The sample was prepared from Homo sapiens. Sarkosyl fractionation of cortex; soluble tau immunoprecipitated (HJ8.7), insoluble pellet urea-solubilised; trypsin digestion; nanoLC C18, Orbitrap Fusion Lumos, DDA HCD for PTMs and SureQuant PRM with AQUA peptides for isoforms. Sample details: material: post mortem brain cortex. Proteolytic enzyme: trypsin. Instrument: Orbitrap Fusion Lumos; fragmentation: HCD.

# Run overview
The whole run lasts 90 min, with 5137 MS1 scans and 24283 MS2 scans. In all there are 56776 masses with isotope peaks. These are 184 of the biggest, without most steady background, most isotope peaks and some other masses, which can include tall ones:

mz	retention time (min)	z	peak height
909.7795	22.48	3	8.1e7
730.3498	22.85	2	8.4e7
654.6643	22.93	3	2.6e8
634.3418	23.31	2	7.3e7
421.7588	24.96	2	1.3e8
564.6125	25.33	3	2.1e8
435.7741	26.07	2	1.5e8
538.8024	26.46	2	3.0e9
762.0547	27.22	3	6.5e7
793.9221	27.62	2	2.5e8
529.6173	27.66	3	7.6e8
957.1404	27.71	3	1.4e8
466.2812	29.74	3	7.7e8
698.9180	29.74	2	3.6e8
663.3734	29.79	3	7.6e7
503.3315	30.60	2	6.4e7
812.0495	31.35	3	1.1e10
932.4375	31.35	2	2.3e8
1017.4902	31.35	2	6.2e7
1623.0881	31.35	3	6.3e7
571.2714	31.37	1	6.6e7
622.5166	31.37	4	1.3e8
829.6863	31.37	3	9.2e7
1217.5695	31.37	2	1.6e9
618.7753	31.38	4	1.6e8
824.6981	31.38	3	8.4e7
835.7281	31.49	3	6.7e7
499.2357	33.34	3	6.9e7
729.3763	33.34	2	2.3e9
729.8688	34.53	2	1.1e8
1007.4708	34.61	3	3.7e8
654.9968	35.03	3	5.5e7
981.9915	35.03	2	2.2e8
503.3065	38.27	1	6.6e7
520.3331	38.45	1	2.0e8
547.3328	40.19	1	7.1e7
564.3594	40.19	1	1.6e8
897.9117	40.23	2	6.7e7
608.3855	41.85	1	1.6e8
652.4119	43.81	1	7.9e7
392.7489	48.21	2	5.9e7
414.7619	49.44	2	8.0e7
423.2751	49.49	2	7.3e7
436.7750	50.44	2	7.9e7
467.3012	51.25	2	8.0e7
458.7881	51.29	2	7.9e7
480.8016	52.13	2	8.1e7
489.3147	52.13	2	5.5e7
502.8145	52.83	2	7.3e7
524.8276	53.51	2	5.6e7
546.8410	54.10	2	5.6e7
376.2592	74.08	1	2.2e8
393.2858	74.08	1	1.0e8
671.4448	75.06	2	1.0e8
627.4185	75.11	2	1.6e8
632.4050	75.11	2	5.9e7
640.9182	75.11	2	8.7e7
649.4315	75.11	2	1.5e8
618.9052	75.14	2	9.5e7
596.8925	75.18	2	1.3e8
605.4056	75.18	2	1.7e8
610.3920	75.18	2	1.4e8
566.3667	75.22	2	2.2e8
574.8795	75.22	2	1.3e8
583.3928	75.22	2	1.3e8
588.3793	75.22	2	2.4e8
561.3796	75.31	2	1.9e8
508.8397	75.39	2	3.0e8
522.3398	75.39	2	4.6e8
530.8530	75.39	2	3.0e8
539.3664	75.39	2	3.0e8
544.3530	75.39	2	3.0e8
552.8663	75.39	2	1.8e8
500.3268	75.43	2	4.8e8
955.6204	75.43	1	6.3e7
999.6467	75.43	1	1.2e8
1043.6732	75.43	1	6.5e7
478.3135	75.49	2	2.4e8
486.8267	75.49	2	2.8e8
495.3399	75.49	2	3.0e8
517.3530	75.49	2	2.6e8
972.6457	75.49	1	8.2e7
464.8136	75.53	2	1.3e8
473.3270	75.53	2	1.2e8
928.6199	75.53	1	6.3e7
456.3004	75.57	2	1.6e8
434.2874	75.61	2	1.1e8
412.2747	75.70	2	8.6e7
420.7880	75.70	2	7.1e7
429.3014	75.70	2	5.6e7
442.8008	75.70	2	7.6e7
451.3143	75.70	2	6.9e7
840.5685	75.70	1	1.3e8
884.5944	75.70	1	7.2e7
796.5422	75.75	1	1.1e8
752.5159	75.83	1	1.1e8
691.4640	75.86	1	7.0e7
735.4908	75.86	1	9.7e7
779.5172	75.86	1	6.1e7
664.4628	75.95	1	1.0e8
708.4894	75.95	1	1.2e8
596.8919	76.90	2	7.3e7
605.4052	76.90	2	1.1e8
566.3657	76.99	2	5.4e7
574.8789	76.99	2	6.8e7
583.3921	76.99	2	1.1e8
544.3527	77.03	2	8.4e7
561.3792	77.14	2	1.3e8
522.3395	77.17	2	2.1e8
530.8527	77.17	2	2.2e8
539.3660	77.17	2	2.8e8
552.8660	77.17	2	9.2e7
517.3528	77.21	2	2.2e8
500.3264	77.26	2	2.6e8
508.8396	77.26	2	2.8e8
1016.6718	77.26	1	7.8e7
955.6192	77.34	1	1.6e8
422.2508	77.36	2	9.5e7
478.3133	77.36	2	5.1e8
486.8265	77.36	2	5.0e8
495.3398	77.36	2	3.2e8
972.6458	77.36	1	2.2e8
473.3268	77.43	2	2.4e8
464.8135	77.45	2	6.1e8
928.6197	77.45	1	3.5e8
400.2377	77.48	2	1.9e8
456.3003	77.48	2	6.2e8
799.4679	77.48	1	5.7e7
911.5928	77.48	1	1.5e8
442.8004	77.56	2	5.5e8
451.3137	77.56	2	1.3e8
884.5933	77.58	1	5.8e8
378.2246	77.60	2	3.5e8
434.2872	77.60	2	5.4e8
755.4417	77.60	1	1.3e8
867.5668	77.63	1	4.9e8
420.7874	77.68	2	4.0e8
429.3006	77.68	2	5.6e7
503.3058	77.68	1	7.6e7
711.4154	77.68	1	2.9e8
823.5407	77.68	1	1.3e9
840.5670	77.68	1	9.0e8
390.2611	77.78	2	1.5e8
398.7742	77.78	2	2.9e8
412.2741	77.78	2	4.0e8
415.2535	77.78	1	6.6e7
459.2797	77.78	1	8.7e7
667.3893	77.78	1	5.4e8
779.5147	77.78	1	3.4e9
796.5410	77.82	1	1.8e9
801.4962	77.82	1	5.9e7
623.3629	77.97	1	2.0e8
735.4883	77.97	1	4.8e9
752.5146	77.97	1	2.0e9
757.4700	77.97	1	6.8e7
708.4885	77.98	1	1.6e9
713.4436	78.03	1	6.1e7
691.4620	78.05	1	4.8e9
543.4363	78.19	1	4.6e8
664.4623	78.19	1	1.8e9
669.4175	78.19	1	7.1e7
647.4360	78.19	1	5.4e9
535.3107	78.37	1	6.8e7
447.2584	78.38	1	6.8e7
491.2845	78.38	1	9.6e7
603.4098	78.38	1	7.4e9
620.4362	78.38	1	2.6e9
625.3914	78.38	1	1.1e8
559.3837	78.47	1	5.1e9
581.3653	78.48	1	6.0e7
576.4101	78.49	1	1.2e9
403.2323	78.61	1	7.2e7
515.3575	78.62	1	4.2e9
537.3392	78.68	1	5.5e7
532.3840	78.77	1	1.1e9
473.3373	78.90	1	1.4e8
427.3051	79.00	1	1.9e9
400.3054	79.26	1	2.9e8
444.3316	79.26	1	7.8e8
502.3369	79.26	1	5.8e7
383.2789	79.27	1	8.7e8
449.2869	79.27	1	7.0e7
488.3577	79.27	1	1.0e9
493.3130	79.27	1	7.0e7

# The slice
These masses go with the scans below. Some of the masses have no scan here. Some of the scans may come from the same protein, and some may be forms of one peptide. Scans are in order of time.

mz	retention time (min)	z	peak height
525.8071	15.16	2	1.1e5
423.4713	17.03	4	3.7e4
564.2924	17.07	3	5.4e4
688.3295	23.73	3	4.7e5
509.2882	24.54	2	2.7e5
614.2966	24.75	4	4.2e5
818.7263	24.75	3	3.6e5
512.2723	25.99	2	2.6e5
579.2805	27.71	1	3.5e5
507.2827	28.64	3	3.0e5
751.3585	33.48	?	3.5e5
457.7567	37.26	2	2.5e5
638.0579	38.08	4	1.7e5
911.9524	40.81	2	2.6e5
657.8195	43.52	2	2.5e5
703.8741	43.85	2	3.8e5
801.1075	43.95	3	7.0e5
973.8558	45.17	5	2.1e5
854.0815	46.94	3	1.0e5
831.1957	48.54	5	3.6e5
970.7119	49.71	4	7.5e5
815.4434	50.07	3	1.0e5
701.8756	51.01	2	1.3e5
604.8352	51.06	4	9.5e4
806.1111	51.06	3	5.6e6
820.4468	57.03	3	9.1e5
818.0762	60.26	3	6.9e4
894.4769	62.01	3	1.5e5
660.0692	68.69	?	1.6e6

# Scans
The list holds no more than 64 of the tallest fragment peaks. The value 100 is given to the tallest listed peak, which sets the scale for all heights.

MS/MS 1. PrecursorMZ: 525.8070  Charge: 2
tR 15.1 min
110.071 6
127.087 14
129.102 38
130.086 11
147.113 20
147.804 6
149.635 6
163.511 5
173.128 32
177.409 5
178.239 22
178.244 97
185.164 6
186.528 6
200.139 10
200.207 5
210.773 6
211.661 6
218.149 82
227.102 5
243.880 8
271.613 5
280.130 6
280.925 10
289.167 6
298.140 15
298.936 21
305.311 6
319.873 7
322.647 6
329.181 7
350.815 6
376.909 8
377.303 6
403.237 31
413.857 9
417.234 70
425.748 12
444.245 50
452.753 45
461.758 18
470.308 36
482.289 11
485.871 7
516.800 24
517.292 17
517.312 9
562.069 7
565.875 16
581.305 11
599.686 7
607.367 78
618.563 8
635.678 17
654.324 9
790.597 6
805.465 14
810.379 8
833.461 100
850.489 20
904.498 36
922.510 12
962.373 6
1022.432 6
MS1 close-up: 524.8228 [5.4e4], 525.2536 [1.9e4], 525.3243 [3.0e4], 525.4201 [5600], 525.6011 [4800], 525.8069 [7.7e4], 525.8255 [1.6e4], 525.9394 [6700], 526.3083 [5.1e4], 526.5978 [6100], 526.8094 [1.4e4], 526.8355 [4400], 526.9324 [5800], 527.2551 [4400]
Annotated peaks:
imm. H 110.071
y1-H2O 129.102
y1-NH3 130.086
y1 147.113
a2 173.128
y2-H2O 200.139
y2 218.149
internal PE 227.102
internal PEA-H2O 280.130
internal PEA 298.140
y3-H2O 329.181
b7 2+ 417.234
y7 2+ 425.748
y4 444.245
b8 2+ 452.753
b4 470.308
y8 2+ 482.289
p-H2O 2+ 516.800
p-NH3 2+ 517.292
y5 581.305
b5 607.367
a7 805.465
b7 833.461
y7 850.489
b8 904.498
ID: SLLRHPEAK
Match confidence: 99%
Other candidates: none
Protein: 2-oxoglutarate dehydrogenase-like, mitochondrial (OGDHL, Q9ULD0)

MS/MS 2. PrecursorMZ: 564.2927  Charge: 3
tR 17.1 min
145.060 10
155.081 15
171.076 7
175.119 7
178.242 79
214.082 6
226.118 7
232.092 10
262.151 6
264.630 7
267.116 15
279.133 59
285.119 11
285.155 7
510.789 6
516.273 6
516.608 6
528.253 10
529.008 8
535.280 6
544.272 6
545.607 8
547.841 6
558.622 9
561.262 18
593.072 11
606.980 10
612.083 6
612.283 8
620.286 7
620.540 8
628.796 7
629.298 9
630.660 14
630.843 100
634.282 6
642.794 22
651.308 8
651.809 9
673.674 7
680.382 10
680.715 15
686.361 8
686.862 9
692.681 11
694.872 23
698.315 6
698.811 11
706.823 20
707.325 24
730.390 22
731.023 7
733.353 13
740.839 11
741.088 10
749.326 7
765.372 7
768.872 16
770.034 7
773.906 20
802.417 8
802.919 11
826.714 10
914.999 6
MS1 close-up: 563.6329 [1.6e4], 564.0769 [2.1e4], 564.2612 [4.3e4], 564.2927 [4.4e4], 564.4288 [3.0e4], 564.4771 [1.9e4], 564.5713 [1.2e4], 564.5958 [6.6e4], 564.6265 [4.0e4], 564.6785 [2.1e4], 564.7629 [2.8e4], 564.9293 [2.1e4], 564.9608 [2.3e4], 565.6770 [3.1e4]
Annotated peaks:
b2 145.060
y1 175.119
b3-H2O 214.082
b3 232.092
y2 262.151
y4 2+ 264.630
b4-H2O 285.119
y14 3+ 516.273
y14 3+ isotope 516.608
y4 528.253
y15 3+ 535.280
y11 2+ 630.843
y12-NH3 2+ 686.361
y12-NH3 2+ isotope 686.862
y12 2+ 694.872
y13 2+ 730.390
y14 2+ 773.906
y15 2+ 802.417
y15 2+ isotope 802.919
ID: SGSAQPRPPSVVHESR
Match confidence: 99%
Other candidates: none
Protein: 2-oxoglutarate dehydrogenase-like, mitochondrial (OGDHL, Q9ULD0)

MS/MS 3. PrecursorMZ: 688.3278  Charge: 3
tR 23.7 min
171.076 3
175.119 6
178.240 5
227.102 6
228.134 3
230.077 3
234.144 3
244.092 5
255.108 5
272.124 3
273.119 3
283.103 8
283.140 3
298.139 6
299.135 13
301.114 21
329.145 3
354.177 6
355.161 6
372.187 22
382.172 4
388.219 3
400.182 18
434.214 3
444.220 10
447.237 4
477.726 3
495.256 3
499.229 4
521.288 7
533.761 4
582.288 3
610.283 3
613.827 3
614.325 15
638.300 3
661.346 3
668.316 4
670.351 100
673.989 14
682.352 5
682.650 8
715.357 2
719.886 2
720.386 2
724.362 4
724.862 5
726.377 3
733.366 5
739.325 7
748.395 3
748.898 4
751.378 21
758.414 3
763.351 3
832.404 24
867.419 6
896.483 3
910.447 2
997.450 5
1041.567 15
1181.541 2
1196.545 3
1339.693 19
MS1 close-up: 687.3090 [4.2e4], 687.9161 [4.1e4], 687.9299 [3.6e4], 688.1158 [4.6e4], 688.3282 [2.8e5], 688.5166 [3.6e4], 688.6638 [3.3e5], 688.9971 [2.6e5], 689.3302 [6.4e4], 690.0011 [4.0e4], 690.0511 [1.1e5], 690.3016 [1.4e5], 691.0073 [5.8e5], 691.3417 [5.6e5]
Annotated peaks:
y2 234.144
y7 2+ 434.214
y4 495.256
b8 2+ 499.229
y9 2+ 533.761
y5 610.283
b5 638.300
p-NH3 3+ 682.650
b6-H2O 733.366
y6 739.325
b6 751.378
y7 867.419
b8 997.450
y10 1181.541
b10 1196.545
ID: (+43.01)-HRTEALMDAQKEDFNSK
Match confidence: 75%
Other candidates: none
Protein: Laminin subunit beta-2 (LAMB2, P55268), if the peptide is right

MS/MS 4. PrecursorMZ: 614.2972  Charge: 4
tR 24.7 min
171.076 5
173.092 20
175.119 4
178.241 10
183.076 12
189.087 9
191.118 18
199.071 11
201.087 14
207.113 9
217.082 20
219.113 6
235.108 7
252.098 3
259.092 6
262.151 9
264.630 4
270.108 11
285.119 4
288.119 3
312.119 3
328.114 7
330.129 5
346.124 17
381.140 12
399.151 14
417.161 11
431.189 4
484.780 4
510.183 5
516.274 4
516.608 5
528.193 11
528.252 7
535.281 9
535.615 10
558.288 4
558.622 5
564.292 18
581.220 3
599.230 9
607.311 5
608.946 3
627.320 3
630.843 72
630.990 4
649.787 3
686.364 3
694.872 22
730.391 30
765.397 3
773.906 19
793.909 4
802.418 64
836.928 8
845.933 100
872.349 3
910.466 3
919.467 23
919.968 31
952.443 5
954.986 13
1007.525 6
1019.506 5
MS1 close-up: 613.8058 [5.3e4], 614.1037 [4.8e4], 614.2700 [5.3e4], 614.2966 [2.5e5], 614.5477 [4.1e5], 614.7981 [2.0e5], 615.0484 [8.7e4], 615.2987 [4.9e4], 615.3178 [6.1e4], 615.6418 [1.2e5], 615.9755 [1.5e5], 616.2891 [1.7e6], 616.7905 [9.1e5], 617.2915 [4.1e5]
Against scan 2, this peptide measures about 763.30 Da heavier. Recurring here: scan 2's y4 2+, y11 2+, y12 2+, y13 2+, y14 2+, y14 3+, y15 2+ and y15 3+.
Annotated peaks:
a2 173.092
y1 175.119
b2-H2O 183.076
internal SE-CO 189.087
internal AF-CO 191.118
internal SE-H2O 199.071
b2 201.087
internal FS-CO 207.113
internal SE 217.082
internal AF 219.113
internal FS 235.108
internal EE 259.092
y2 262.151
y4 2+ 264.630
b3-H2O 270.108
b3 288.119
internal EEA-H2O 312.119
internal SEE-H2O 328.114
internal EEA 330.129
internal SEE 346.124
b4-H2O 399.151
b4 417.161
y14 3+ 516.274
y14 3+ isotope 516.608
b5-H2O 528.193
y4 528.252
y15 3+ 535.281
y15 3+ isotope 535.615
y16 3+ 564.292
b6-H2O 599.230
y5 627.320
y11 2+ 630.843
y12-NH3 2+ 686.364
y12 2+ 694.872
y13 2+ 730.391
y14-NH3 2+ 765.397
y14 2+ 773.906
y15-NH3 2+ 793.909
y15 2+ 802.418
y16-H2O 2+ 836.928
y16 2+ 845.933
y8 910.466
y17 2+ 919.467
y17 2+ isotope 919.968
y18 2+ 954.986
y9 1007.525
y19 2+ 1019.506
ID: EASEEAFSGSAQPRPPSVVHESR
Match confidence: 99%
Other candidates: none
Protein: 2-oxoglutarate dehydrogenase-like, mitochondrial (OGDHL, Q9ULD0)

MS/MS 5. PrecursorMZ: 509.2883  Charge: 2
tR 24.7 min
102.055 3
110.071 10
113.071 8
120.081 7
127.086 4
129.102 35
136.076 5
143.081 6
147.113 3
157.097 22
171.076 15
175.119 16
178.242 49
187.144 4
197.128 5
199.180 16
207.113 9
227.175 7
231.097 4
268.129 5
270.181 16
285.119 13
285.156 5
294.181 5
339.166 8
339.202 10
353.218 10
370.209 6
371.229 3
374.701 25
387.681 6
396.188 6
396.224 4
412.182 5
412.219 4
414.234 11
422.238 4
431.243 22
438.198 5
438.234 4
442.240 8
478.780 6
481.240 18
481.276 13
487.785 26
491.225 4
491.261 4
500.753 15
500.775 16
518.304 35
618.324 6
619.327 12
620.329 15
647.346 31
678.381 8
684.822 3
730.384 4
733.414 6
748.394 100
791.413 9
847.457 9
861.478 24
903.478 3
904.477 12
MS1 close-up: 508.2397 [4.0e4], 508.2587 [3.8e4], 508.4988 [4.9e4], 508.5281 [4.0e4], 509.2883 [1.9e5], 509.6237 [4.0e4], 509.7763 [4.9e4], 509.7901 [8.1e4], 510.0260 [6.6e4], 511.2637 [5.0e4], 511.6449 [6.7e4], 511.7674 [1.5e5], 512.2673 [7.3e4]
Annotated peaks:
imm. E 102.055
a1 129.102
b1 157.097
y1 175.119
internal TE 231.097
b2 270.181
b3-H2O 353.218
b3 371.229
y7 2+ 374.701
y8 2+ 431.243
p-NH3 2+ 500.775
y5 518.304
y6 647.346
y7-H2O 730.384
y7 748.394
y8 861.478
ID: (+43.01)-LITEGASKR
Match confidence: 75%
Other candidates: none
Protein: Isocitrate dehydrogenase [NAD] subunit alpha, mitochondrial (IDH3A, P50213), if the peptide is right

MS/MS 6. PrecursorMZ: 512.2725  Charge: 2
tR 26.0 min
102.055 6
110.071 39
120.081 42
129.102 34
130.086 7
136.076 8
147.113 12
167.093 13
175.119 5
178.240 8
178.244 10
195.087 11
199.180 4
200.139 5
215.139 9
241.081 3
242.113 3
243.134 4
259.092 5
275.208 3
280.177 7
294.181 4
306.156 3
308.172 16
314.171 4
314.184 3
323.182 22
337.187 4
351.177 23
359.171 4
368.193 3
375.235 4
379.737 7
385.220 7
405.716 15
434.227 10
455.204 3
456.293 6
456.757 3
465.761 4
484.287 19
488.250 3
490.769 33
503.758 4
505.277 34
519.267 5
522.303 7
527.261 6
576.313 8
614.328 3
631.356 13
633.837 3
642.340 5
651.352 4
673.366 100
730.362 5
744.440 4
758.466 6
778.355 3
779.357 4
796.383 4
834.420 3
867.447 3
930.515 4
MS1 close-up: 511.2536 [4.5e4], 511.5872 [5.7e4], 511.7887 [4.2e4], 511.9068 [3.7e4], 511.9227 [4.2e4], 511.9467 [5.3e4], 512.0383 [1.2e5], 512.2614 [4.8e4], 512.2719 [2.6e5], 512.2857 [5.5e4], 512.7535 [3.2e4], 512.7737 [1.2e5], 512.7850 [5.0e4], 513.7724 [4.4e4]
Annotated peaks:
imm. H 110.071
imm. F 120.081
a1 129.102
y1-NH3 130.086
y1 147.113
internal GH-CO 167.093
internal GH 195.087
y2 294.181
internal HPA 306.156
a3 323.182
y6 2+ 337.187
b3 351.177
internal PNF 359.171
y7 2+ 405.716
y8 2+ 434.227
y4-NH3 488.250
p-NH3 2+ 503.758
y4 505.277
b5 519.267
internal PAPNF 527.261
y5 576.313
y6 673.366
b7 730.362
y8 867.447
ID: (+43.01)-IGHPAPNFK
Match confidence: 85%
Other candidates: none
Protein: Peroxiredoxin-1 (PRDX1, Q06830)

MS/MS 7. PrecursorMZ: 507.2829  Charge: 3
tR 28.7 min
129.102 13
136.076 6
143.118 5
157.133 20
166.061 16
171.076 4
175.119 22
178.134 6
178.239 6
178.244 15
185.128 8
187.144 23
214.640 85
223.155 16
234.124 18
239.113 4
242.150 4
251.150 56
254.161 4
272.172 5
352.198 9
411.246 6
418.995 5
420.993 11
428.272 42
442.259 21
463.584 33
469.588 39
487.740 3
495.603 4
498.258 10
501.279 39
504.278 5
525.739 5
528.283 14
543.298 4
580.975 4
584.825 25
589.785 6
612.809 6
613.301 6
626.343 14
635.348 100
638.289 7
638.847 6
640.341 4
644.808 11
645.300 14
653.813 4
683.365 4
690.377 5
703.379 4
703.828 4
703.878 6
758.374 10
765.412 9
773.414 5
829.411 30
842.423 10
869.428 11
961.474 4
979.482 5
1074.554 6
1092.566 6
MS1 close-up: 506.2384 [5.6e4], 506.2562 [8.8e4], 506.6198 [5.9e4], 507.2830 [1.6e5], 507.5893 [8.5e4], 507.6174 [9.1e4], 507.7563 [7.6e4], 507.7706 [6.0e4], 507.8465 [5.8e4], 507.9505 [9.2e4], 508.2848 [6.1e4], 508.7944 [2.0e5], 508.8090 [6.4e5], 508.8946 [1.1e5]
Annotated peaks:
y1 175.119
y3 2+ 214.640
a2 223.155
internal HT 239.113
b2 251.150
internal PR 254.161
b3 352.198
y3-NH3 411.246
y3 428.272
y7 2+ 442.259
y12 3+ 469.588
p-H2O 3+ 501.279
y9 2+ 528.283
y4 543.298
y10 2+ 584.825
y11-H2O 2+ 626.343
y11 2+ 635.348
y12 2+ 703.878
b10-H2O 1074.554
b10 1092.566
ID: LHTLGDNLLDPRR
Match confidence: 99%
Other candidates: none
Protein: Laminin subunit beta-2 (LAMB2, P55268)

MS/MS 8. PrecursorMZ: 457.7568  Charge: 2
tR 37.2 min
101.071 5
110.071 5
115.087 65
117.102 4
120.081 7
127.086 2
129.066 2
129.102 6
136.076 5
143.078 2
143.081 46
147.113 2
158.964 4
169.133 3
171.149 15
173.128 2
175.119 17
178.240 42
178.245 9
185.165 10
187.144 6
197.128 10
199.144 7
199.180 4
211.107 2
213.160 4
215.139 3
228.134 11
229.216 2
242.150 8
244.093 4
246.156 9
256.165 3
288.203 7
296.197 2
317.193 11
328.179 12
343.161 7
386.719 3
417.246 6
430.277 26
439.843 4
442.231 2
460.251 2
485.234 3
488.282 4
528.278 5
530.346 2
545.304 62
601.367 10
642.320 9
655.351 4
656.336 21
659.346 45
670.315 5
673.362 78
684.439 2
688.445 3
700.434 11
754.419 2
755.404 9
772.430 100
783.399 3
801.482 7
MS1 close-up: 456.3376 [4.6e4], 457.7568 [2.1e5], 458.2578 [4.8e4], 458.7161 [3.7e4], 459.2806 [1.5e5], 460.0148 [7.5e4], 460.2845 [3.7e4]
Annotated peaks:
imm. Q 101.071
a1 115.087
b1 143.081
y1 175.119
internal VQ 228.134
b2 242.150
internal QD 244.093
y2 246.156
internal LAA 256.165
y3 317.193
y6-H2O 2+ 328.179
internal VQD 343.161
y7 2+ 386.719
y4 430.277
b4 485.234
y5-NH3 528.278
y5 545.304
y6-H2O 655.351
y6-NH3 656.336
y6 673.362
y7-H2O 754.419
y7-NH3 755.404
y7 772.430
ID: (+43.01)-VVQDLAAR
Match confidence: 85%
Other candidates: none
Protein: Laminin subunit beta-2 (LAMB2, P55268)

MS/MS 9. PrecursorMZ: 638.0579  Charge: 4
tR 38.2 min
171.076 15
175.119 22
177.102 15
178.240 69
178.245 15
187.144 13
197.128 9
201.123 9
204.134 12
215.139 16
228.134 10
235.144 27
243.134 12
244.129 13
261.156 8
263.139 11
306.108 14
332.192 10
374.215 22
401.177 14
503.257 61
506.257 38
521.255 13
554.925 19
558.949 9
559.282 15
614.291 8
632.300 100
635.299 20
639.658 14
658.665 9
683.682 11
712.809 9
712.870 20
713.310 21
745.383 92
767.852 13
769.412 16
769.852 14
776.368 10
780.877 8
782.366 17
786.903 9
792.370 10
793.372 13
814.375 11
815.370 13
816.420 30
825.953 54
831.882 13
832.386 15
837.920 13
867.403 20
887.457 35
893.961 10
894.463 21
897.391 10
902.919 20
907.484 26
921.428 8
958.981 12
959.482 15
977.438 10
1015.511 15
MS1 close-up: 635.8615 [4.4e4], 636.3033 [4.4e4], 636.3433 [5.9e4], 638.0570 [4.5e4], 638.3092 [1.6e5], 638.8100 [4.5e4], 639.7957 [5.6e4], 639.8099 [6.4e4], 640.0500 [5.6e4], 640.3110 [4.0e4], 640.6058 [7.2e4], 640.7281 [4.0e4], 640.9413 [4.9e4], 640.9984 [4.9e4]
Annotated peaks:
y1 175.119
internal TV 201.123
internal LE-CO 215.139
internal VQ 228.134
internal LE 243.134
b2 306.108
y3 374.215
y4 503.257
b14 3+ 554.925
y5-H2O 614.291
y5 632.300
y6 745.383
b13 2+ 767.852
b21 3+ 792.370
y7 816.420
b14 2+ 831.882
b14 2+ isotope 832.386
b15 2+ 867.403
y8 887.457
b16 2+ 902.919
y9 1015.511
ID: SW(+31.99)AEDEKQKAETVQAALEEAQR
Match confidence: 40%
Other candidates: none
Protein: Laminin subunit beta-2 (LAMB2, P55268), if the peptide is right

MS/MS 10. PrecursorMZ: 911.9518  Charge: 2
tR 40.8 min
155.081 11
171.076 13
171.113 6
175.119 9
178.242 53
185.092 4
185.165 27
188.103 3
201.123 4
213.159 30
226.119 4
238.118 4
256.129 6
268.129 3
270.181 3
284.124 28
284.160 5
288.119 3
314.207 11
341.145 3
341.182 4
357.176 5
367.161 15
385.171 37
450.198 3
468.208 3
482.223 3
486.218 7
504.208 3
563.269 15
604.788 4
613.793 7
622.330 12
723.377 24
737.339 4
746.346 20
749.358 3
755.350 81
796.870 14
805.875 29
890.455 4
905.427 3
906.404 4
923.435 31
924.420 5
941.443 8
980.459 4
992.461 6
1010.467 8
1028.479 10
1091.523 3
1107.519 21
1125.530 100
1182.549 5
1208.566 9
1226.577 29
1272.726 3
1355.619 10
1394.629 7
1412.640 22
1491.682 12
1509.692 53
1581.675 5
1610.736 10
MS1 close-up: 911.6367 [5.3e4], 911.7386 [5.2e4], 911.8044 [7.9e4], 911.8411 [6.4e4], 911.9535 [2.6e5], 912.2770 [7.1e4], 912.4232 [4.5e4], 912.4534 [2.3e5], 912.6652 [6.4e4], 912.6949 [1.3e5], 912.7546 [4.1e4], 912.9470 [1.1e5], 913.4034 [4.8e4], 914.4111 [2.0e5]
Annotated peaks:
internal PG 155.081
y1 175.119
internal PS 185.092
a2 185.165
internal VT 201.123
b2 213.159
internal TPG-H2O 238.118
internal TPG 256.129
internal PGE 284.124
internal GET 288.119
b3 314.207
internal TPGE 385.171
internal PGETP 482.223
internal TPSW(+31.99) 504.208
y10 2+ 563.269
y11-H2O 2+ 604.788
y11 2+ 613.793
y6 622.330
y7 723.377
y14-H2O 2+ 746.346
y14 2+ 755.350
y15-H2O 2+ 796.870
y15 2+ 805.875
y8-H2O 923.435
y8-NH3 924.420
y8 941.443
y9-H2O 1010.467
y9 1028.479
y10-H2O 1107.519
y10 1125.530
y11-H2O 1208.566
y11 1226.577
y12 1355.619
y13-H2O 1394.629
y13 1412.640
y14-H2O 1491.682
y14 1509.692
y15 1610.736
ID: LVTPGETPSW(+31.99)TGSGFVR
Match confidence: 90%
Other candidates: none
Protein: Laminin subunit beta-2 (LAMB2, P55268)

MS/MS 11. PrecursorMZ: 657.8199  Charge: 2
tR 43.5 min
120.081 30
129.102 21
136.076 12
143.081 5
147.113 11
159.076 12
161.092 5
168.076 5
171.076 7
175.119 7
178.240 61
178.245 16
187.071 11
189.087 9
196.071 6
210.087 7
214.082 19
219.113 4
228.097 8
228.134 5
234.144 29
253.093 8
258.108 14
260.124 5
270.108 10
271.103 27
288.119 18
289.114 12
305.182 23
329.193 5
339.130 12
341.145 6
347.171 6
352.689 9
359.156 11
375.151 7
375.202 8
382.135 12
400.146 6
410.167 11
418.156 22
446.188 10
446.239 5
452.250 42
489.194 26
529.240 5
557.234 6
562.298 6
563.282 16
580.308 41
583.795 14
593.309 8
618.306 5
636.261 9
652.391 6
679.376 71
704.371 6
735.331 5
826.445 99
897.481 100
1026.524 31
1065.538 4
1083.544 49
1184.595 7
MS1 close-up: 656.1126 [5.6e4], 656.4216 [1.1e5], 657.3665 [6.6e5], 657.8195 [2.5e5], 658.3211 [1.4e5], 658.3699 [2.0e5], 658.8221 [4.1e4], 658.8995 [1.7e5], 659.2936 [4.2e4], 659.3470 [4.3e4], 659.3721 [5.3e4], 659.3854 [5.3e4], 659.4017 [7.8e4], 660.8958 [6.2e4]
Annotated peaks:
imm. F 120.081
y1-H2O 129.102
y1 147.113
internal TG 159.076
internal GE 187.071
b2-H2O 214.082
internal AF 219.113
internal VQ 228.134
y2 234.144
internal GEA 258.108
internal TGE-H2O 270.108
b3-H2O 271.103
internal TGE 288.119
b3 289.114
y3 305.182
internal QFA 347.171
internal TGEA 359.156
internal FVQ 375.202
b4-H2O 400.146
b4 418.156
internal AFVQ 446.239
y4 452.250
b5 489.194
y5-H2O 562.298
y5-NH3 563.282
y5 580.308
y11-H2O 2+ 583.795
b6 636.261
y6 679.376
b7 735.331
y7 826.445
y8 897.481
y9 1026.524
y10-H2O 1065.538
y10 1083.544
y11 1184.595
ID: (+43.01)-STGEAFVQFASK
Match confidence: 85%
Other candidates: none
Protein: Heterogeneous nuclear ribonucleoprotein H3 (HNRNPH3, P31942)

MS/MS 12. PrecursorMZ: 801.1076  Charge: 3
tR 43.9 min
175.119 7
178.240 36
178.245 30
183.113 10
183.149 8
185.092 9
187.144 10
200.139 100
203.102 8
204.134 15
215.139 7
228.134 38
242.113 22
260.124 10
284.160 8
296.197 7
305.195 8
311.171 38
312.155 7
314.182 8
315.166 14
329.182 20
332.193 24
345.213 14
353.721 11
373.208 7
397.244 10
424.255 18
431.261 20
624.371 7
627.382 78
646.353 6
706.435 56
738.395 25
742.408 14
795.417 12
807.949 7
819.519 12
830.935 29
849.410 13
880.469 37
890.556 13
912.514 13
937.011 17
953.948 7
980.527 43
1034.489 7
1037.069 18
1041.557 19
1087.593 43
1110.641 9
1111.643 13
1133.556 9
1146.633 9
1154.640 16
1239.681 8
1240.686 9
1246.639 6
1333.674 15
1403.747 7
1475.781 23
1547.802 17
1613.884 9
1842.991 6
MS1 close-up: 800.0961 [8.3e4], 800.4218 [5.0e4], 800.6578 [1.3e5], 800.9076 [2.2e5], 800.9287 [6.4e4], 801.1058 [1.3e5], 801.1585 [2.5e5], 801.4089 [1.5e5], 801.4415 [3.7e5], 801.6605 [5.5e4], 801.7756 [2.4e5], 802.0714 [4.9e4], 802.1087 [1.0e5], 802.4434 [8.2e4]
Annotated peaks:
internal PS 185.092
internal IT-CO 187.144
a2 200.139
y2 204.134
internal IT 215.139
b2 228.134
internal PVV 296.197
b3-H2O 311.171
b3-NH3 312.155
y3-H2O 314.182
y3-NH3 315.166
b3 329.182
y3 332.193
b4-H2O 424.255
y4 431.261
b6-H2O 624.371
y6 627.382
y12 2+ 646.353
y14 2+ 738.395
y7 742.408
y15 2+ 795.417
y16 2+ 830.935
y17 2+ 880.469
y9 912.514
y18 2+ 937.011
y19 2+ 980.527
y20 2+ 1037.069
y10 1041.557
y21 2+ 1087.593
y11 1154.640
y14 1475.781
ID: NITLSLVANPSHLEAVDPVVQGK
Match confidence: 99%
Other candidates: none
Protein: 2-oxoglutarate dehydrogenase-like, mitochondrial (OGDHL, Q9ULD0)
Looks chimeric with: TTGIVM(+15.99)DSGDGVTHTVPIYEGYALPHAILR, 4+, precursor 800.66. Ions: y1 175.119, b2 203.102, b3 260.124, b4 373.208, y6 706.435, y7 819.519, y8 890.556, y10 1110.641, y11 1239.681

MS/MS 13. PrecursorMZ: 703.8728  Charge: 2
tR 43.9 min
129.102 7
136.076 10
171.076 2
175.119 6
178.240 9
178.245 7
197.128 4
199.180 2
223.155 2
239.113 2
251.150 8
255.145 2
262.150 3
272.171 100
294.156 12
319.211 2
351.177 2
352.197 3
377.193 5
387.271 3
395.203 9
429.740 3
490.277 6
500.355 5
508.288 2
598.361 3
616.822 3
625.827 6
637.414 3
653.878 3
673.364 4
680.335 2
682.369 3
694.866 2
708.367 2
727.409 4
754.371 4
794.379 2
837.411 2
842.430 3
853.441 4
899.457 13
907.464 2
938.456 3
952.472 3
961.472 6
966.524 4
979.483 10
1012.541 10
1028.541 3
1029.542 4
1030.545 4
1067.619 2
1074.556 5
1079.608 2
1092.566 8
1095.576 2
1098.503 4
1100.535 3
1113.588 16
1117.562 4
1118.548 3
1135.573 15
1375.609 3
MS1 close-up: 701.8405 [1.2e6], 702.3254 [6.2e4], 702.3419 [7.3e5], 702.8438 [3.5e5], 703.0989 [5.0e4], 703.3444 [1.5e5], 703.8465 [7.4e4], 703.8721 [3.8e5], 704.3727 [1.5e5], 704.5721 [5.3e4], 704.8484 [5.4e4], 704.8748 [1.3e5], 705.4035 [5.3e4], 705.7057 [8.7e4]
Annotated peaks:
a1 129.102
y1 175.119
internal HT 239.113
y2-NH3 255.145
y2 272.171
b2 294.156
internal HTL 352.197
b3-H2O 377.193
b3 395.203
b4-H2O 490.277
b4 508.288
b11 2+ 616.822
y11 2+ 625.827
b6 680.335
p-H2O 2+ 694.866
y6 727.409
b7 794.379
y7 842.430
y8 899.457
b8 907.464
y9 1012.541
y10-H2O 1095.576
y10 1113.588
b10-H2O 1117.562
b10-NH3 1118.548
b10 1135.573
ID: (+43.01)-LHTLGDNLLDPR
Match confidence: 85%
Other candidates: none
Protein: Laminin subunit beta-2 (LAMB2, P55268)

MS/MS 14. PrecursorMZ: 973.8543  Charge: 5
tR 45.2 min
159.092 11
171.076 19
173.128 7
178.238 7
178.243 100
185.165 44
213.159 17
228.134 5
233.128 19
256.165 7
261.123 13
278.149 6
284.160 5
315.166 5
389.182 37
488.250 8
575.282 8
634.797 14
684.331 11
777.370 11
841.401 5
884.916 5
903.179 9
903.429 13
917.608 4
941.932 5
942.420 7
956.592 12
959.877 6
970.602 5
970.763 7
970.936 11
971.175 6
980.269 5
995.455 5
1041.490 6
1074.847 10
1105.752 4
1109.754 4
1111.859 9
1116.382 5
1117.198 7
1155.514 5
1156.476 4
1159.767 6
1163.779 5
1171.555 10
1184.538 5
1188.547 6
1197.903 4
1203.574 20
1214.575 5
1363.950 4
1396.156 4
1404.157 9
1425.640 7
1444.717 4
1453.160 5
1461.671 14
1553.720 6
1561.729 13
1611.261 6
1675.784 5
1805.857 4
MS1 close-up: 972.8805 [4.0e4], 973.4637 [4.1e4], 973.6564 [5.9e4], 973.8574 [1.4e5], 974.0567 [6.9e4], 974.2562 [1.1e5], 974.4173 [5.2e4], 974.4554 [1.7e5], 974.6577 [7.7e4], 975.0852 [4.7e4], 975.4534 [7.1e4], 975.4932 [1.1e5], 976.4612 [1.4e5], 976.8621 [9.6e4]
Annotated peaks: nothing assigned
ID: unassigned

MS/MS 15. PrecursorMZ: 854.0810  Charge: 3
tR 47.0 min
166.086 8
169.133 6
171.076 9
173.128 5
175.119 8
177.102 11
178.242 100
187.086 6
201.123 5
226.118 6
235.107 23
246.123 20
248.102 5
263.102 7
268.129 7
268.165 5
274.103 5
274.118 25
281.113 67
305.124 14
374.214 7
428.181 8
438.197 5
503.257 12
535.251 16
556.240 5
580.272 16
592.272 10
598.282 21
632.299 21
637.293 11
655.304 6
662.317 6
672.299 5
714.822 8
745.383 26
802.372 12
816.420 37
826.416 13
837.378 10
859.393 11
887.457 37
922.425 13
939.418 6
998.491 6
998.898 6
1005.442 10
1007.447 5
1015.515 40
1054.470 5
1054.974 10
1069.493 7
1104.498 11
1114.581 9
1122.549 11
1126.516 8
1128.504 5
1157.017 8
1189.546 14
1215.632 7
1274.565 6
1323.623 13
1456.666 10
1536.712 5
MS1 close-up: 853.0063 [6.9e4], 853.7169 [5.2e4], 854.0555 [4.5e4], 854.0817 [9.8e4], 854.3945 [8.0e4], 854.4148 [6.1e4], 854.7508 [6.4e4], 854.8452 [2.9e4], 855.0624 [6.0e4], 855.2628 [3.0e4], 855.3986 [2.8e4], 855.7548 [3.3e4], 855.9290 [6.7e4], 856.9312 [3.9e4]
Annotated peaks:
y1 175.119
a2 246.123
b2 274.118
y3 374.214
y4 503.257
y5 632.299
b12-H2O 2+ 714.822
y6 745.383
y7 816.420
y8 887.457
y9-NH3 998.491
y9 1015.515
y10 1114.581
b9-NH3 1128.504
y11 1215.632
ID: SWAEDEKQK(+43.01)AETVQAALEEAQR
Match confidence: 40%
Other candidates: SWAEDEK(+43.01)QKAETVQAALEEAQR (40%); (+43.01)-SWAEDEKQKAETVQAALEEAQR (5%)
Protein: Laminin subunit beta-2 (LAMB2, P55268)

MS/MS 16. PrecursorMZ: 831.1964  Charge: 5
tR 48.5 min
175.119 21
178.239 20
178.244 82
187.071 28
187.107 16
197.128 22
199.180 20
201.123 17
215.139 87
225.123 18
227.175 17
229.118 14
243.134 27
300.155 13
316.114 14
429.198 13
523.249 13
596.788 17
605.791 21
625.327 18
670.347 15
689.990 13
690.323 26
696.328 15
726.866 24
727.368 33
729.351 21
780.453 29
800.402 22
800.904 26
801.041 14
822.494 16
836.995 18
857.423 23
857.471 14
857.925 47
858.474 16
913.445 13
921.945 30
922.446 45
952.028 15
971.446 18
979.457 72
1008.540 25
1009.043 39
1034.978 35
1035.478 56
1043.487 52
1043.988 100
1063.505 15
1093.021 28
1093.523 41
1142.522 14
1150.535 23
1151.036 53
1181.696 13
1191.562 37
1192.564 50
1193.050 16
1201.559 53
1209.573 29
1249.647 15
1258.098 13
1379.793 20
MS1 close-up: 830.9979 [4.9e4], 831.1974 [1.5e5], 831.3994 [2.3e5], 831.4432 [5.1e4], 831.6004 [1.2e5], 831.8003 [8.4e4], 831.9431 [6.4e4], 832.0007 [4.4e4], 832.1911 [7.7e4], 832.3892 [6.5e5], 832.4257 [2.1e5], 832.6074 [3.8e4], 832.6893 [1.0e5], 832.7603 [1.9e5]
Annotated peaks:
y1 175.119
a2 215.139
b2-H2O 225.123
b2 243.134
b3 300.155
internal EAD 316.114
b4 429.198
y11-H2O 2+ 625.327
y13 2+ 726.866
y13 2+ isotope 727.368
y14 2+ 800.402
y14 2+ isotope 800.904
y21 3+ 801.041
y15 2+ 857.423
y15 2+ isotope 857.925
y16 2+ 921.945
y16 2+ isotope 922.446
y17 2+ 979.457
y18-NH3 2+ 1034.978
y18-NH3 2+ isotope 1035.478
y18 2+ 1043.487
y18 2+ isotope 1043.988
b10-H2O 1063.505
y19 2+ 1093.021
y19 2+ isotope 1093.523
y20 2+ 1150.535
y20 2+ isotope 1151.036
b11-H2O 1191.562
b11-H2O isotope 1192.564
b11 1209.573
y11-H2O 1249.647
ID: EIGEATEHLTQLEADLTDVQDENFNANHALSGLERDR selected as M+1
Match confidence: 80%
Other candidates: EIGEATEHLTQLEADLTDVQ(+0.98)DENFNANHALSGLERDR (5%)
Protein: Laminin subunit beta-2 (LAMB2, P55268)

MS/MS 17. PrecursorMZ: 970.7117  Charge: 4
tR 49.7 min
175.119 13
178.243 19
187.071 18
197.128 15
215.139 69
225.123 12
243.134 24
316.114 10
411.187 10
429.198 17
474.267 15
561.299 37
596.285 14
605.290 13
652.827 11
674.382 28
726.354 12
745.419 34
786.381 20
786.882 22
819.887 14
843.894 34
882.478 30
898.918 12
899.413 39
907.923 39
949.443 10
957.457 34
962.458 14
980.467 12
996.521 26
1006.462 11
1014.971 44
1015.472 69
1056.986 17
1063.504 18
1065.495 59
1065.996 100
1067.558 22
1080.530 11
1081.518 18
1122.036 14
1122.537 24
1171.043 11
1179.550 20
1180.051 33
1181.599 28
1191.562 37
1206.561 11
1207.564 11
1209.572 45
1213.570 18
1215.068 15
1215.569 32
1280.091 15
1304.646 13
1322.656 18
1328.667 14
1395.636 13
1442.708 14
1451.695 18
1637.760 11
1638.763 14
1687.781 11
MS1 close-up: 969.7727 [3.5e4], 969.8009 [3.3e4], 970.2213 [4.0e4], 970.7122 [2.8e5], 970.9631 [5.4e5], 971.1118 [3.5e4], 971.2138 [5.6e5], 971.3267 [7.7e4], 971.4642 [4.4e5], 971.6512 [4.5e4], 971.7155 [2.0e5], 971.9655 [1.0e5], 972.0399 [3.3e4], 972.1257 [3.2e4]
Annotated peaks:
y1 175.119
internal GE 187.071
a2 215.139
b2-H2O 225.123
b2 243.134
internal EAD 316.114
b4-H2O 411.187
b4 429.198
y4 474.267
y5 561.299
b11-H2O 2+ 596.285
b11 2+ 605.290
b12-H2O 2+ 652.827
y6 674.382
b13 2+ 726.354
y7 745.419
y14 2+ 786.381
y14 2+ isotope 786.882
y15 2+ 843.894
y8 882.478
y16-H2O 2+ 898.918
y16-NH3 2+ 899.413
y16 2+ 907.923
y17 2+ 957.457
b9-H2O 962.458
b9 980.467
y9 996.521
y18-NH3 2+ 1006.462
y18 2+ 1014.971
y18 2+ isotope 1015.472
y19-NH3 2+ 1056.986
b10-H2O 1063.504
y19 2+ 1065.495
y19 2+ isotope 1065.996
y10 1067.558
b10 1081.518
y20 2+ 1122.036
y20 2+ isotope 1122.537
y21-NH3 2+ 1171.043
y21 2+ 1179.550
y21 2+ isotope 1180.051
y11 1181.599
b11-H2O 1191.562
y22-NH3 2+ 1206.561
b11 1209.572
y22 2+ 1215.068
y22 2+ isotope 1215.569
b12-H2O 1304.646
b12 1322.656
y12 1328.667
y13 1442.708
b13 1451.695
b15 1637.760
b15 isotope 1638.763
ID: EIGEATEHLTQLEADLTDVQDENFNANHALSGLER
Match confidence: 99%
Other candidates: none
Protein: Laminin subunit beta-2 (LAMB2, P55268)

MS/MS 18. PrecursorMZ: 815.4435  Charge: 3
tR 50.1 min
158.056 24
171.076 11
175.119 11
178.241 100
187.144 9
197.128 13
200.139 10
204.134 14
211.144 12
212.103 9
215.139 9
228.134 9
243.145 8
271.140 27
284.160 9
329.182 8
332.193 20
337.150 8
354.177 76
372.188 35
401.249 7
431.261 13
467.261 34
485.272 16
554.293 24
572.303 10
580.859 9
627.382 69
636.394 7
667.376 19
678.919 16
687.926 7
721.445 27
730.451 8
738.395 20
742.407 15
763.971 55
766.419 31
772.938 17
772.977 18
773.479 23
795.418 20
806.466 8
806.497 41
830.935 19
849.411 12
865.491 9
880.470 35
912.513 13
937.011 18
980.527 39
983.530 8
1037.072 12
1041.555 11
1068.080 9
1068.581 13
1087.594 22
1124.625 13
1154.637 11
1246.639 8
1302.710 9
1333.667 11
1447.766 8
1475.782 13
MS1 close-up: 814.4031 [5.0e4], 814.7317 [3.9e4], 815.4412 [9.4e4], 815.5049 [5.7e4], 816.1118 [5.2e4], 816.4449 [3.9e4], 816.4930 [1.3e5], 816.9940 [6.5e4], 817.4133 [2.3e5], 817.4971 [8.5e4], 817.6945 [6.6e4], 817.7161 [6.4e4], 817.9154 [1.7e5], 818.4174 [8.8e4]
Compared with scan 12, the neutral mass is about 43.01 Da heavier. Shared peaks include scan 12's y14 2+, y15 2+, y16 2+, y17 2+, y18 2+, y19 2+, y20 2+ and y21 2+. Moved by the same mass: that scan's b2 to 271.140, b3 to 372.188.
Annotated peaks:
b1 158.056
internal IT-CO 187.144
internal PV 197.128
internal VQ-CO 200.139
y2 204.134
internal NP 212.103
internal IT 215.139
internal VQ 228.134
a2 243.145
b2 271.140
y3 332.193
b3-H2O 354.177
b3 372.188
y4 431.261
b4-H2O 467.261
b4 485.272
b5-H2O 554.293
b5 572.303
y6 627.382
b6-H2O 667.376
y14 2+ 738.395
y7 742.407
y15 2+ 795.418
y16 2+ 830.935
y17 2+ 880.470
y9 912.513
y18 2+ 937.011
y19 2+ 980.527
y20 2+ 1037.072
y10 1041.555
y21 2+ 1087.594
y11 1154.637
y14 1475.782
ID: (+43.01)-NITLSLVANPSHLEAVDPVVQGK
Match confidence: 90%
Other candidates: none
Protein: 2-oxoglutarate dehydrogenase-like, mitochondrial (OGDHL, Q9ULD0)

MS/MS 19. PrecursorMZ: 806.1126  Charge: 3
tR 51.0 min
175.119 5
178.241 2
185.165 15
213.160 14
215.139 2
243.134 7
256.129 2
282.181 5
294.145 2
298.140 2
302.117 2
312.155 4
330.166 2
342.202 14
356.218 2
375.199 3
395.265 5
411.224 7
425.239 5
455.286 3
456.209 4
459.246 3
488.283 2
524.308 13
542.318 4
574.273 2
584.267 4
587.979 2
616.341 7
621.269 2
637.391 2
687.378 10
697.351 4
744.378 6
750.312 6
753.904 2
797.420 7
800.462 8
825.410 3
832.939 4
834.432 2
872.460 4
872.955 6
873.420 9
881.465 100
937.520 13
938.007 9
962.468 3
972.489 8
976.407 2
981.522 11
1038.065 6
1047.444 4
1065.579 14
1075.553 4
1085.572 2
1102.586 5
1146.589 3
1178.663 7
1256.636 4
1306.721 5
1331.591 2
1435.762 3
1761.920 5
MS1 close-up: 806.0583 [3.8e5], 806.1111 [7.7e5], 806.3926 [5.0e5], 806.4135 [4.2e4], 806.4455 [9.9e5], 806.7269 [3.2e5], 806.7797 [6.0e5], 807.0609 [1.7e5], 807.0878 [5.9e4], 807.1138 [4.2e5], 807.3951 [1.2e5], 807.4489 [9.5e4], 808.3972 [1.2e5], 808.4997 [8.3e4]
Annotated peaks:
y1 175.119
a2 185.165
b2 213.160
internal LE-CO 215.139
internal LE 243.134
internal PAS 256.129
internal IPA 282.181
internal ELS-H2O 312.155
internal ELS 330.166
b3 342.202
internal LEL 356.218
y3 375.199
b4 455.286
internal PASAE 456.209
y4 488.283
b5-H2O 524.308
b5 542.318
internal PASAEQ 584.267
y6 616.341
b6-H2O 637.391
y7 687.378
y14 2+ 753.904
y15 2+ 797.420
y8 800.462
y16 2+ 832.939
y17-H2O 2+ 872.460
y17-NH3 2+ 872.955
y17 2+ 881.465
y9 937.520
y18 2+ 938.007
y19 2+ 981.522
y20 2+ 1038.065
y10 1065.579
y21 2+ 1102.586
y11 1178.663
y12 1306.721
y13 1435.762
y17 1761.920
ID: VLELSIPASAEQIQHLAGAIAER
Match confidence: 99%
Other candidates: none
Protein: Laminin subunit beta-2 (LAMB2, P55268)

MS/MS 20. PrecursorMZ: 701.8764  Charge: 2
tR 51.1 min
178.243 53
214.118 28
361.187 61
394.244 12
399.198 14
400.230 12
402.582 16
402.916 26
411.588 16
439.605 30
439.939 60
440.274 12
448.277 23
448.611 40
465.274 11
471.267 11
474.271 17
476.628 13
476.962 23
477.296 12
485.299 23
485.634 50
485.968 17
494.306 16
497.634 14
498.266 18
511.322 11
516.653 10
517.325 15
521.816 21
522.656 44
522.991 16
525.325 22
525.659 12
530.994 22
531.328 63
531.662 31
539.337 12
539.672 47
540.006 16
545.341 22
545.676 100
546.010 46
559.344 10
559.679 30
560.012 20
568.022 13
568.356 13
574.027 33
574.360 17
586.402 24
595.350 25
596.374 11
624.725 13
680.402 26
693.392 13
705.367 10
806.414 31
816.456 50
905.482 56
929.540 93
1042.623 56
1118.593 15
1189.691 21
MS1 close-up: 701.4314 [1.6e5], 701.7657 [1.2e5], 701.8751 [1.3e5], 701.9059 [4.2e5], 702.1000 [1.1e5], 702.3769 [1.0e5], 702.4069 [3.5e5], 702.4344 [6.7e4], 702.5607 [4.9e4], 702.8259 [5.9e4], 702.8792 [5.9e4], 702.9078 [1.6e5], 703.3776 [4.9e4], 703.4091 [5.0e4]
Annotated peaks:
b3 399.198
y3 400.230
y4 471.267
b4 498.266
y6 705.367
y7 806.414
y8 905.482
y10 1118.593
ID: (+43.01)-IQNVVTSFAPQR
Match confidence: 40%
Other candidates: none
Protein: Laminin subunit beta-2 (LAMB2, P55268), if the peptide is right

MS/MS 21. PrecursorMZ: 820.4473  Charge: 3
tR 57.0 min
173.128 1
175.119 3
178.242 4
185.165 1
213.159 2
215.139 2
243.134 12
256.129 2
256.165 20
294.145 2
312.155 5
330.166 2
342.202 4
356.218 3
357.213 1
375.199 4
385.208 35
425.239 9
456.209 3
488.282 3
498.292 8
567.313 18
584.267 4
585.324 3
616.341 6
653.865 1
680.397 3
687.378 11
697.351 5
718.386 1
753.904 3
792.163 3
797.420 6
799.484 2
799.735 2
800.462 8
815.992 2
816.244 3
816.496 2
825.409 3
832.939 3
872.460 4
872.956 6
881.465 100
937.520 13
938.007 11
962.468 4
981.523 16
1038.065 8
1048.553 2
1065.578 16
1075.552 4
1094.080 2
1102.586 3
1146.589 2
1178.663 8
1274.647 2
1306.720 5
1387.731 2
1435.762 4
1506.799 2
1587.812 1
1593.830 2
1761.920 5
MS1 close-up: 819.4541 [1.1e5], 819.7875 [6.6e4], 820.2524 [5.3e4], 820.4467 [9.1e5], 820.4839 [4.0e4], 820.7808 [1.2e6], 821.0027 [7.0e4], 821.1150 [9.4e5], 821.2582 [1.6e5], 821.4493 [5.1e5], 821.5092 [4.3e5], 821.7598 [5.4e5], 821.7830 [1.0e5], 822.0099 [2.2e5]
Relative to scan 19, the neutral mass is about 43.00 Da heavier. Shared peaks include scan 19's y15 2+, y16 2+, y17, y17 2+, y18 2+, y19 2+, y20 2+ and y21 2+. Shifted by that mass: scan 19's b2 to 256.165, b3 to 385.208, b4 to 498.292, b5 to 585.324.
Annotated peaks:
y1 175.119
internal LE-CO 215.139
internal LE 243.134
internal PAS 256.129
b2 256.165
internal ELS-H2O 312.155
internal ELS 330.166
internal LEL 356.218
a3 357.213
y3 375.199
b3 385.208
internal PASAE 456.209
y4 488.282
b4 498.292
b5-H2O 567.313
internal PASAEQ 584.267
b5 585.324
y6 616.341
y12 2+ 653.865
b6-H2O 680.397
y7 687.378
y13 2+ 718.386
y14 2+ 753.904
y15 2+ 797.420
y8 800.462
y16 2+ 832.939
y17-H2O 2+ 872.460
y17-NH3 2+ 872.956
y17 2+ 881.465
y9 937.520
y18 2+ 938.007
y19 2+ 981.523
y20 2+ 1038.065
y10-NH3 1048.553
y10 1065.578
y21-NH3 2+ 1094.080
y21 2+ 1102.586
y11 1178.663
y12 1306.720
y13 1435.762
y14 1506.799
y15 1593.830
y17 1761.920
ID: (+43.01)-VLELSIPASAEQIQHLAGAIAER
Match confidence: 80%
Other candidates: none
Protein: Laminin subunit beta-2 (LAMB2, P55268), if the peptide is right

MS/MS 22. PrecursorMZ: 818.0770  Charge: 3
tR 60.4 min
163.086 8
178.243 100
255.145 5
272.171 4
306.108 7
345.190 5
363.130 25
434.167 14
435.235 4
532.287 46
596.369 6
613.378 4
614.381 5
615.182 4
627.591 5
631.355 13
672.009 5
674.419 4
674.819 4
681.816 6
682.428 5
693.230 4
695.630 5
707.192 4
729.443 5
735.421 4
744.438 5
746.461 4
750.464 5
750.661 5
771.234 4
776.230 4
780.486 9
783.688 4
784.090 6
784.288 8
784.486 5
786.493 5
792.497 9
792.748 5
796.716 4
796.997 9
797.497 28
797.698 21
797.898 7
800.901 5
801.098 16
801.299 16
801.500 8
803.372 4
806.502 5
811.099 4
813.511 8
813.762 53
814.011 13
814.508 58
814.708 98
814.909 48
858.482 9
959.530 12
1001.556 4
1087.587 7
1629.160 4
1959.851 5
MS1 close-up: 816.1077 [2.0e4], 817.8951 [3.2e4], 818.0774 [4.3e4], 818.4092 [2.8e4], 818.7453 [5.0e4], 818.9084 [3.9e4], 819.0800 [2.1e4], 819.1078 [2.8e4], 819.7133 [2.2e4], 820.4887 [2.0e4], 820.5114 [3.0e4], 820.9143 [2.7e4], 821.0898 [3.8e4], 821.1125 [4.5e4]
Annotated peaks:
a1 163.086
y2-NH3 255.145
y2 272.171
b2 306.108
b3 363.130
b4 434.167
y3 435.235
y4 532.287
y5 631.355
y6 744.438
y7 858.482
y8 959.530
y9 1087.587
ID: (+43.01)-FDGALNVDLTEFQTNLVPYPR
Match confidence: 90%
Other candidates: none
Protein: Tubulin alpha-1A chain (TUBA1A, Q71U36) (or a close relative)

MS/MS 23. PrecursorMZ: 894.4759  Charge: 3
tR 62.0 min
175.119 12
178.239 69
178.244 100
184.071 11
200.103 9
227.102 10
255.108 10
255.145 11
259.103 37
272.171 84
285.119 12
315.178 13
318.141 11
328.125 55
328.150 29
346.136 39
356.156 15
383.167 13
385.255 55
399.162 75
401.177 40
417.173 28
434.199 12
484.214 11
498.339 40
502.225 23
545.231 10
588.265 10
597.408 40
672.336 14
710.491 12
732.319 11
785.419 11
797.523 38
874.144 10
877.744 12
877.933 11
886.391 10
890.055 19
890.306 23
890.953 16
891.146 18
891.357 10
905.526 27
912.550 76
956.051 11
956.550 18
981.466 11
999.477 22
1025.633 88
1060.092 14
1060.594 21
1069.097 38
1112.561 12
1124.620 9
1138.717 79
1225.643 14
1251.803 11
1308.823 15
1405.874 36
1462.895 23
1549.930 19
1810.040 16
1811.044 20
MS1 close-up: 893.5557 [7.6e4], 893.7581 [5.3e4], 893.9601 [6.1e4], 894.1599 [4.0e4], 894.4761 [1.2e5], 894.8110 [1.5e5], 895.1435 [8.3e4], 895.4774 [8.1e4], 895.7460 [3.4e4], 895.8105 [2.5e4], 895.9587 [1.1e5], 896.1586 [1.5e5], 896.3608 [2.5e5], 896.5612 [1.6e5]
Annotated peaks:
y1 175.119
b2-H2O 184.071
internal AQ 200.103
internal PE 227.102
y2-NH3 255.145
b3 259.103
y2 272.171
a4 318.141
b4-H2O 328.125
internal PET 328.150
b4 346.136
y3 385.255
b5-H2O 399.162
b5 417.173
y4 498.339
internal PYSGP 502.225
b6 545.231
internal PETPY 588.265
y5 597.408
y6 710.491
y7 797.523
y17 2+ 905.526
y8 912.550
y18 2+ 956.051
y18 2+ isotope 956.550
y9 1025.633
y20-H2O 2+ 1060.092
y20-NH3 2+ 1060.594
y20 2+ 1069.097
y21-NH3 2+ 1124.620
y10 1138.717
y11 1251.803
y12 1308.823
y13 1405.874
y14 1462.895
y15 1549.930
y17 1810.040
y17 isotope 1811.044
ID: (+43.01)-TGGSAQPETPYSGPGLLIDSLVLLPR
Match confidence: 90%
Other candidates: none
Protein: Laminin subunit beta-2 (LAMB2, P55268)

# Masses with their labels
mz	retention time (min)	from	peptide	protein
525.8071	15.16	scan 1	SLLRHPEAK	OGDHL
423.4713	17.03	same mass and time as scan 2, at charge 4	SGSAQPRPPSVVHESR	OGDHL
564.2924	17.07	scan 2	SGSAQPRPPSVVHESR	OGDHL
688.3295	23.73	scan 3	(+43.01)-HRTEALMDAQKEDFNSK (uncertain)	LAMB2, if the peptide is right
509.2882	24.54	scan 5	(+43.01)-LITEGASKR (uncertain)	IDH3A, if the peptide is right
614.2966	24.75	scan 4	EASEEAFSGSAQPRPPSVVHESR	OGDHL
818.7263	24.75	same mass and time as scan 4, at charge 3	EASEEAFSGSAQPRPPSVVHESR	OGDHL
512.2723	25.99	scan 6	(+43.01)-IGHPAPNFK	PRDX1
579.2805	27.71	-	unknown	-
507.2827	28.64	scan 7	LHTLGDNLLDPRR	LAMB2
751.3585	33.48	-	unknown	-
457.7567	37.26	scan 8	(+43.01)-VVQDLAAR	LAMB2
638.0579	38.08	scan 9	SW(+31.99)AEDEKQKAETVQAALEEAQR (only a guess)	LAMB2, if the peptide is right
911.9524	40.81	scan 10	LVTPGETPSW(+31.99)TGSGFVR	LAMB2
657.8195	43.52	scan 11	(+43.01)-STGEAFVQFASK	HNRNPH3
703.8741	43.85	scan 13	(+43.01)-LHTLGDNLLDPR	LAMB2
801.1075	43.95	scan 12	NITLSLVANPSHLEAVDPVVQGK	OGDHL
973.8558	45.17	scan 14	unknown	-
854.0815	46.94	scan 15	SWAEDEKQK(+43.01)AETVQAALEEAQR (site uncertain)	LAMB2
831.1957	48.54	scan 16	EIGEATEHLTQLEADLTDVQDENFNANHALSGLERDR selected as M+1 (uncertain)	LAMB2
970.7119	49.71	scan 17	EIGEATEHLTQLEADLTDVQDENFNANHALSGLER	LAMB2
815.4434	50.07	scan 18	(+43.01)-NITLSLVANPSHLEAVDPVVQGK	OGDHL
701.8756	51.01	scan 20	(+43.01)-IQNVVTSFAPQR (only a guess)	LAMB2, if the peptide is right
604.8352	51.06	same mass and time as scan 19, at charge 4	VLELSIPASAEQIQHLAGAIAER	LAMB2
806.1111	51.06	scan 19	VLELSIPASAEQIQHLAGAIAER	LAMB2
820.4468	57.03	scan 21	(+43.01)-VLELSIPASAEQIQHLAGAIAER (uncertain)	LAMB2, if the peptide is right
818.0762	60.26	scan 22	(+43.01)-FDGALNVDLTEFQTNLVPYPR	TUBA1A (or a close relative)
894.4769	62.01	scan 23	(+43.01)-TGGSAQPETPYSGPGLLIDSLVLLPR	LAMB2
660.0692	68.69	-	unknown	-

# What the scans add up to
- Scans 1, 2, 4, 12 and 18: 4 peptides of 2-oxoglutarate dehydrogenase-like, mitochondrial (OGDHL, Q9ULD0). These scans cover residues 76-98, 352-374 and 847-855 of its 1010 residues.
- Scans 7, 8, 10, 13, 15, 16, 17, 19 and 23: 9 peptides of Laminin subunit beta-2 (LAMB2, P55268). These scans cover residues 252-264, 585-601, 698-723, 1200-1207, 1268-1304, 1540-1562 and 1595-1616 of its 1798 residues. Scans 3, 9, 20 and 21 may belong here too.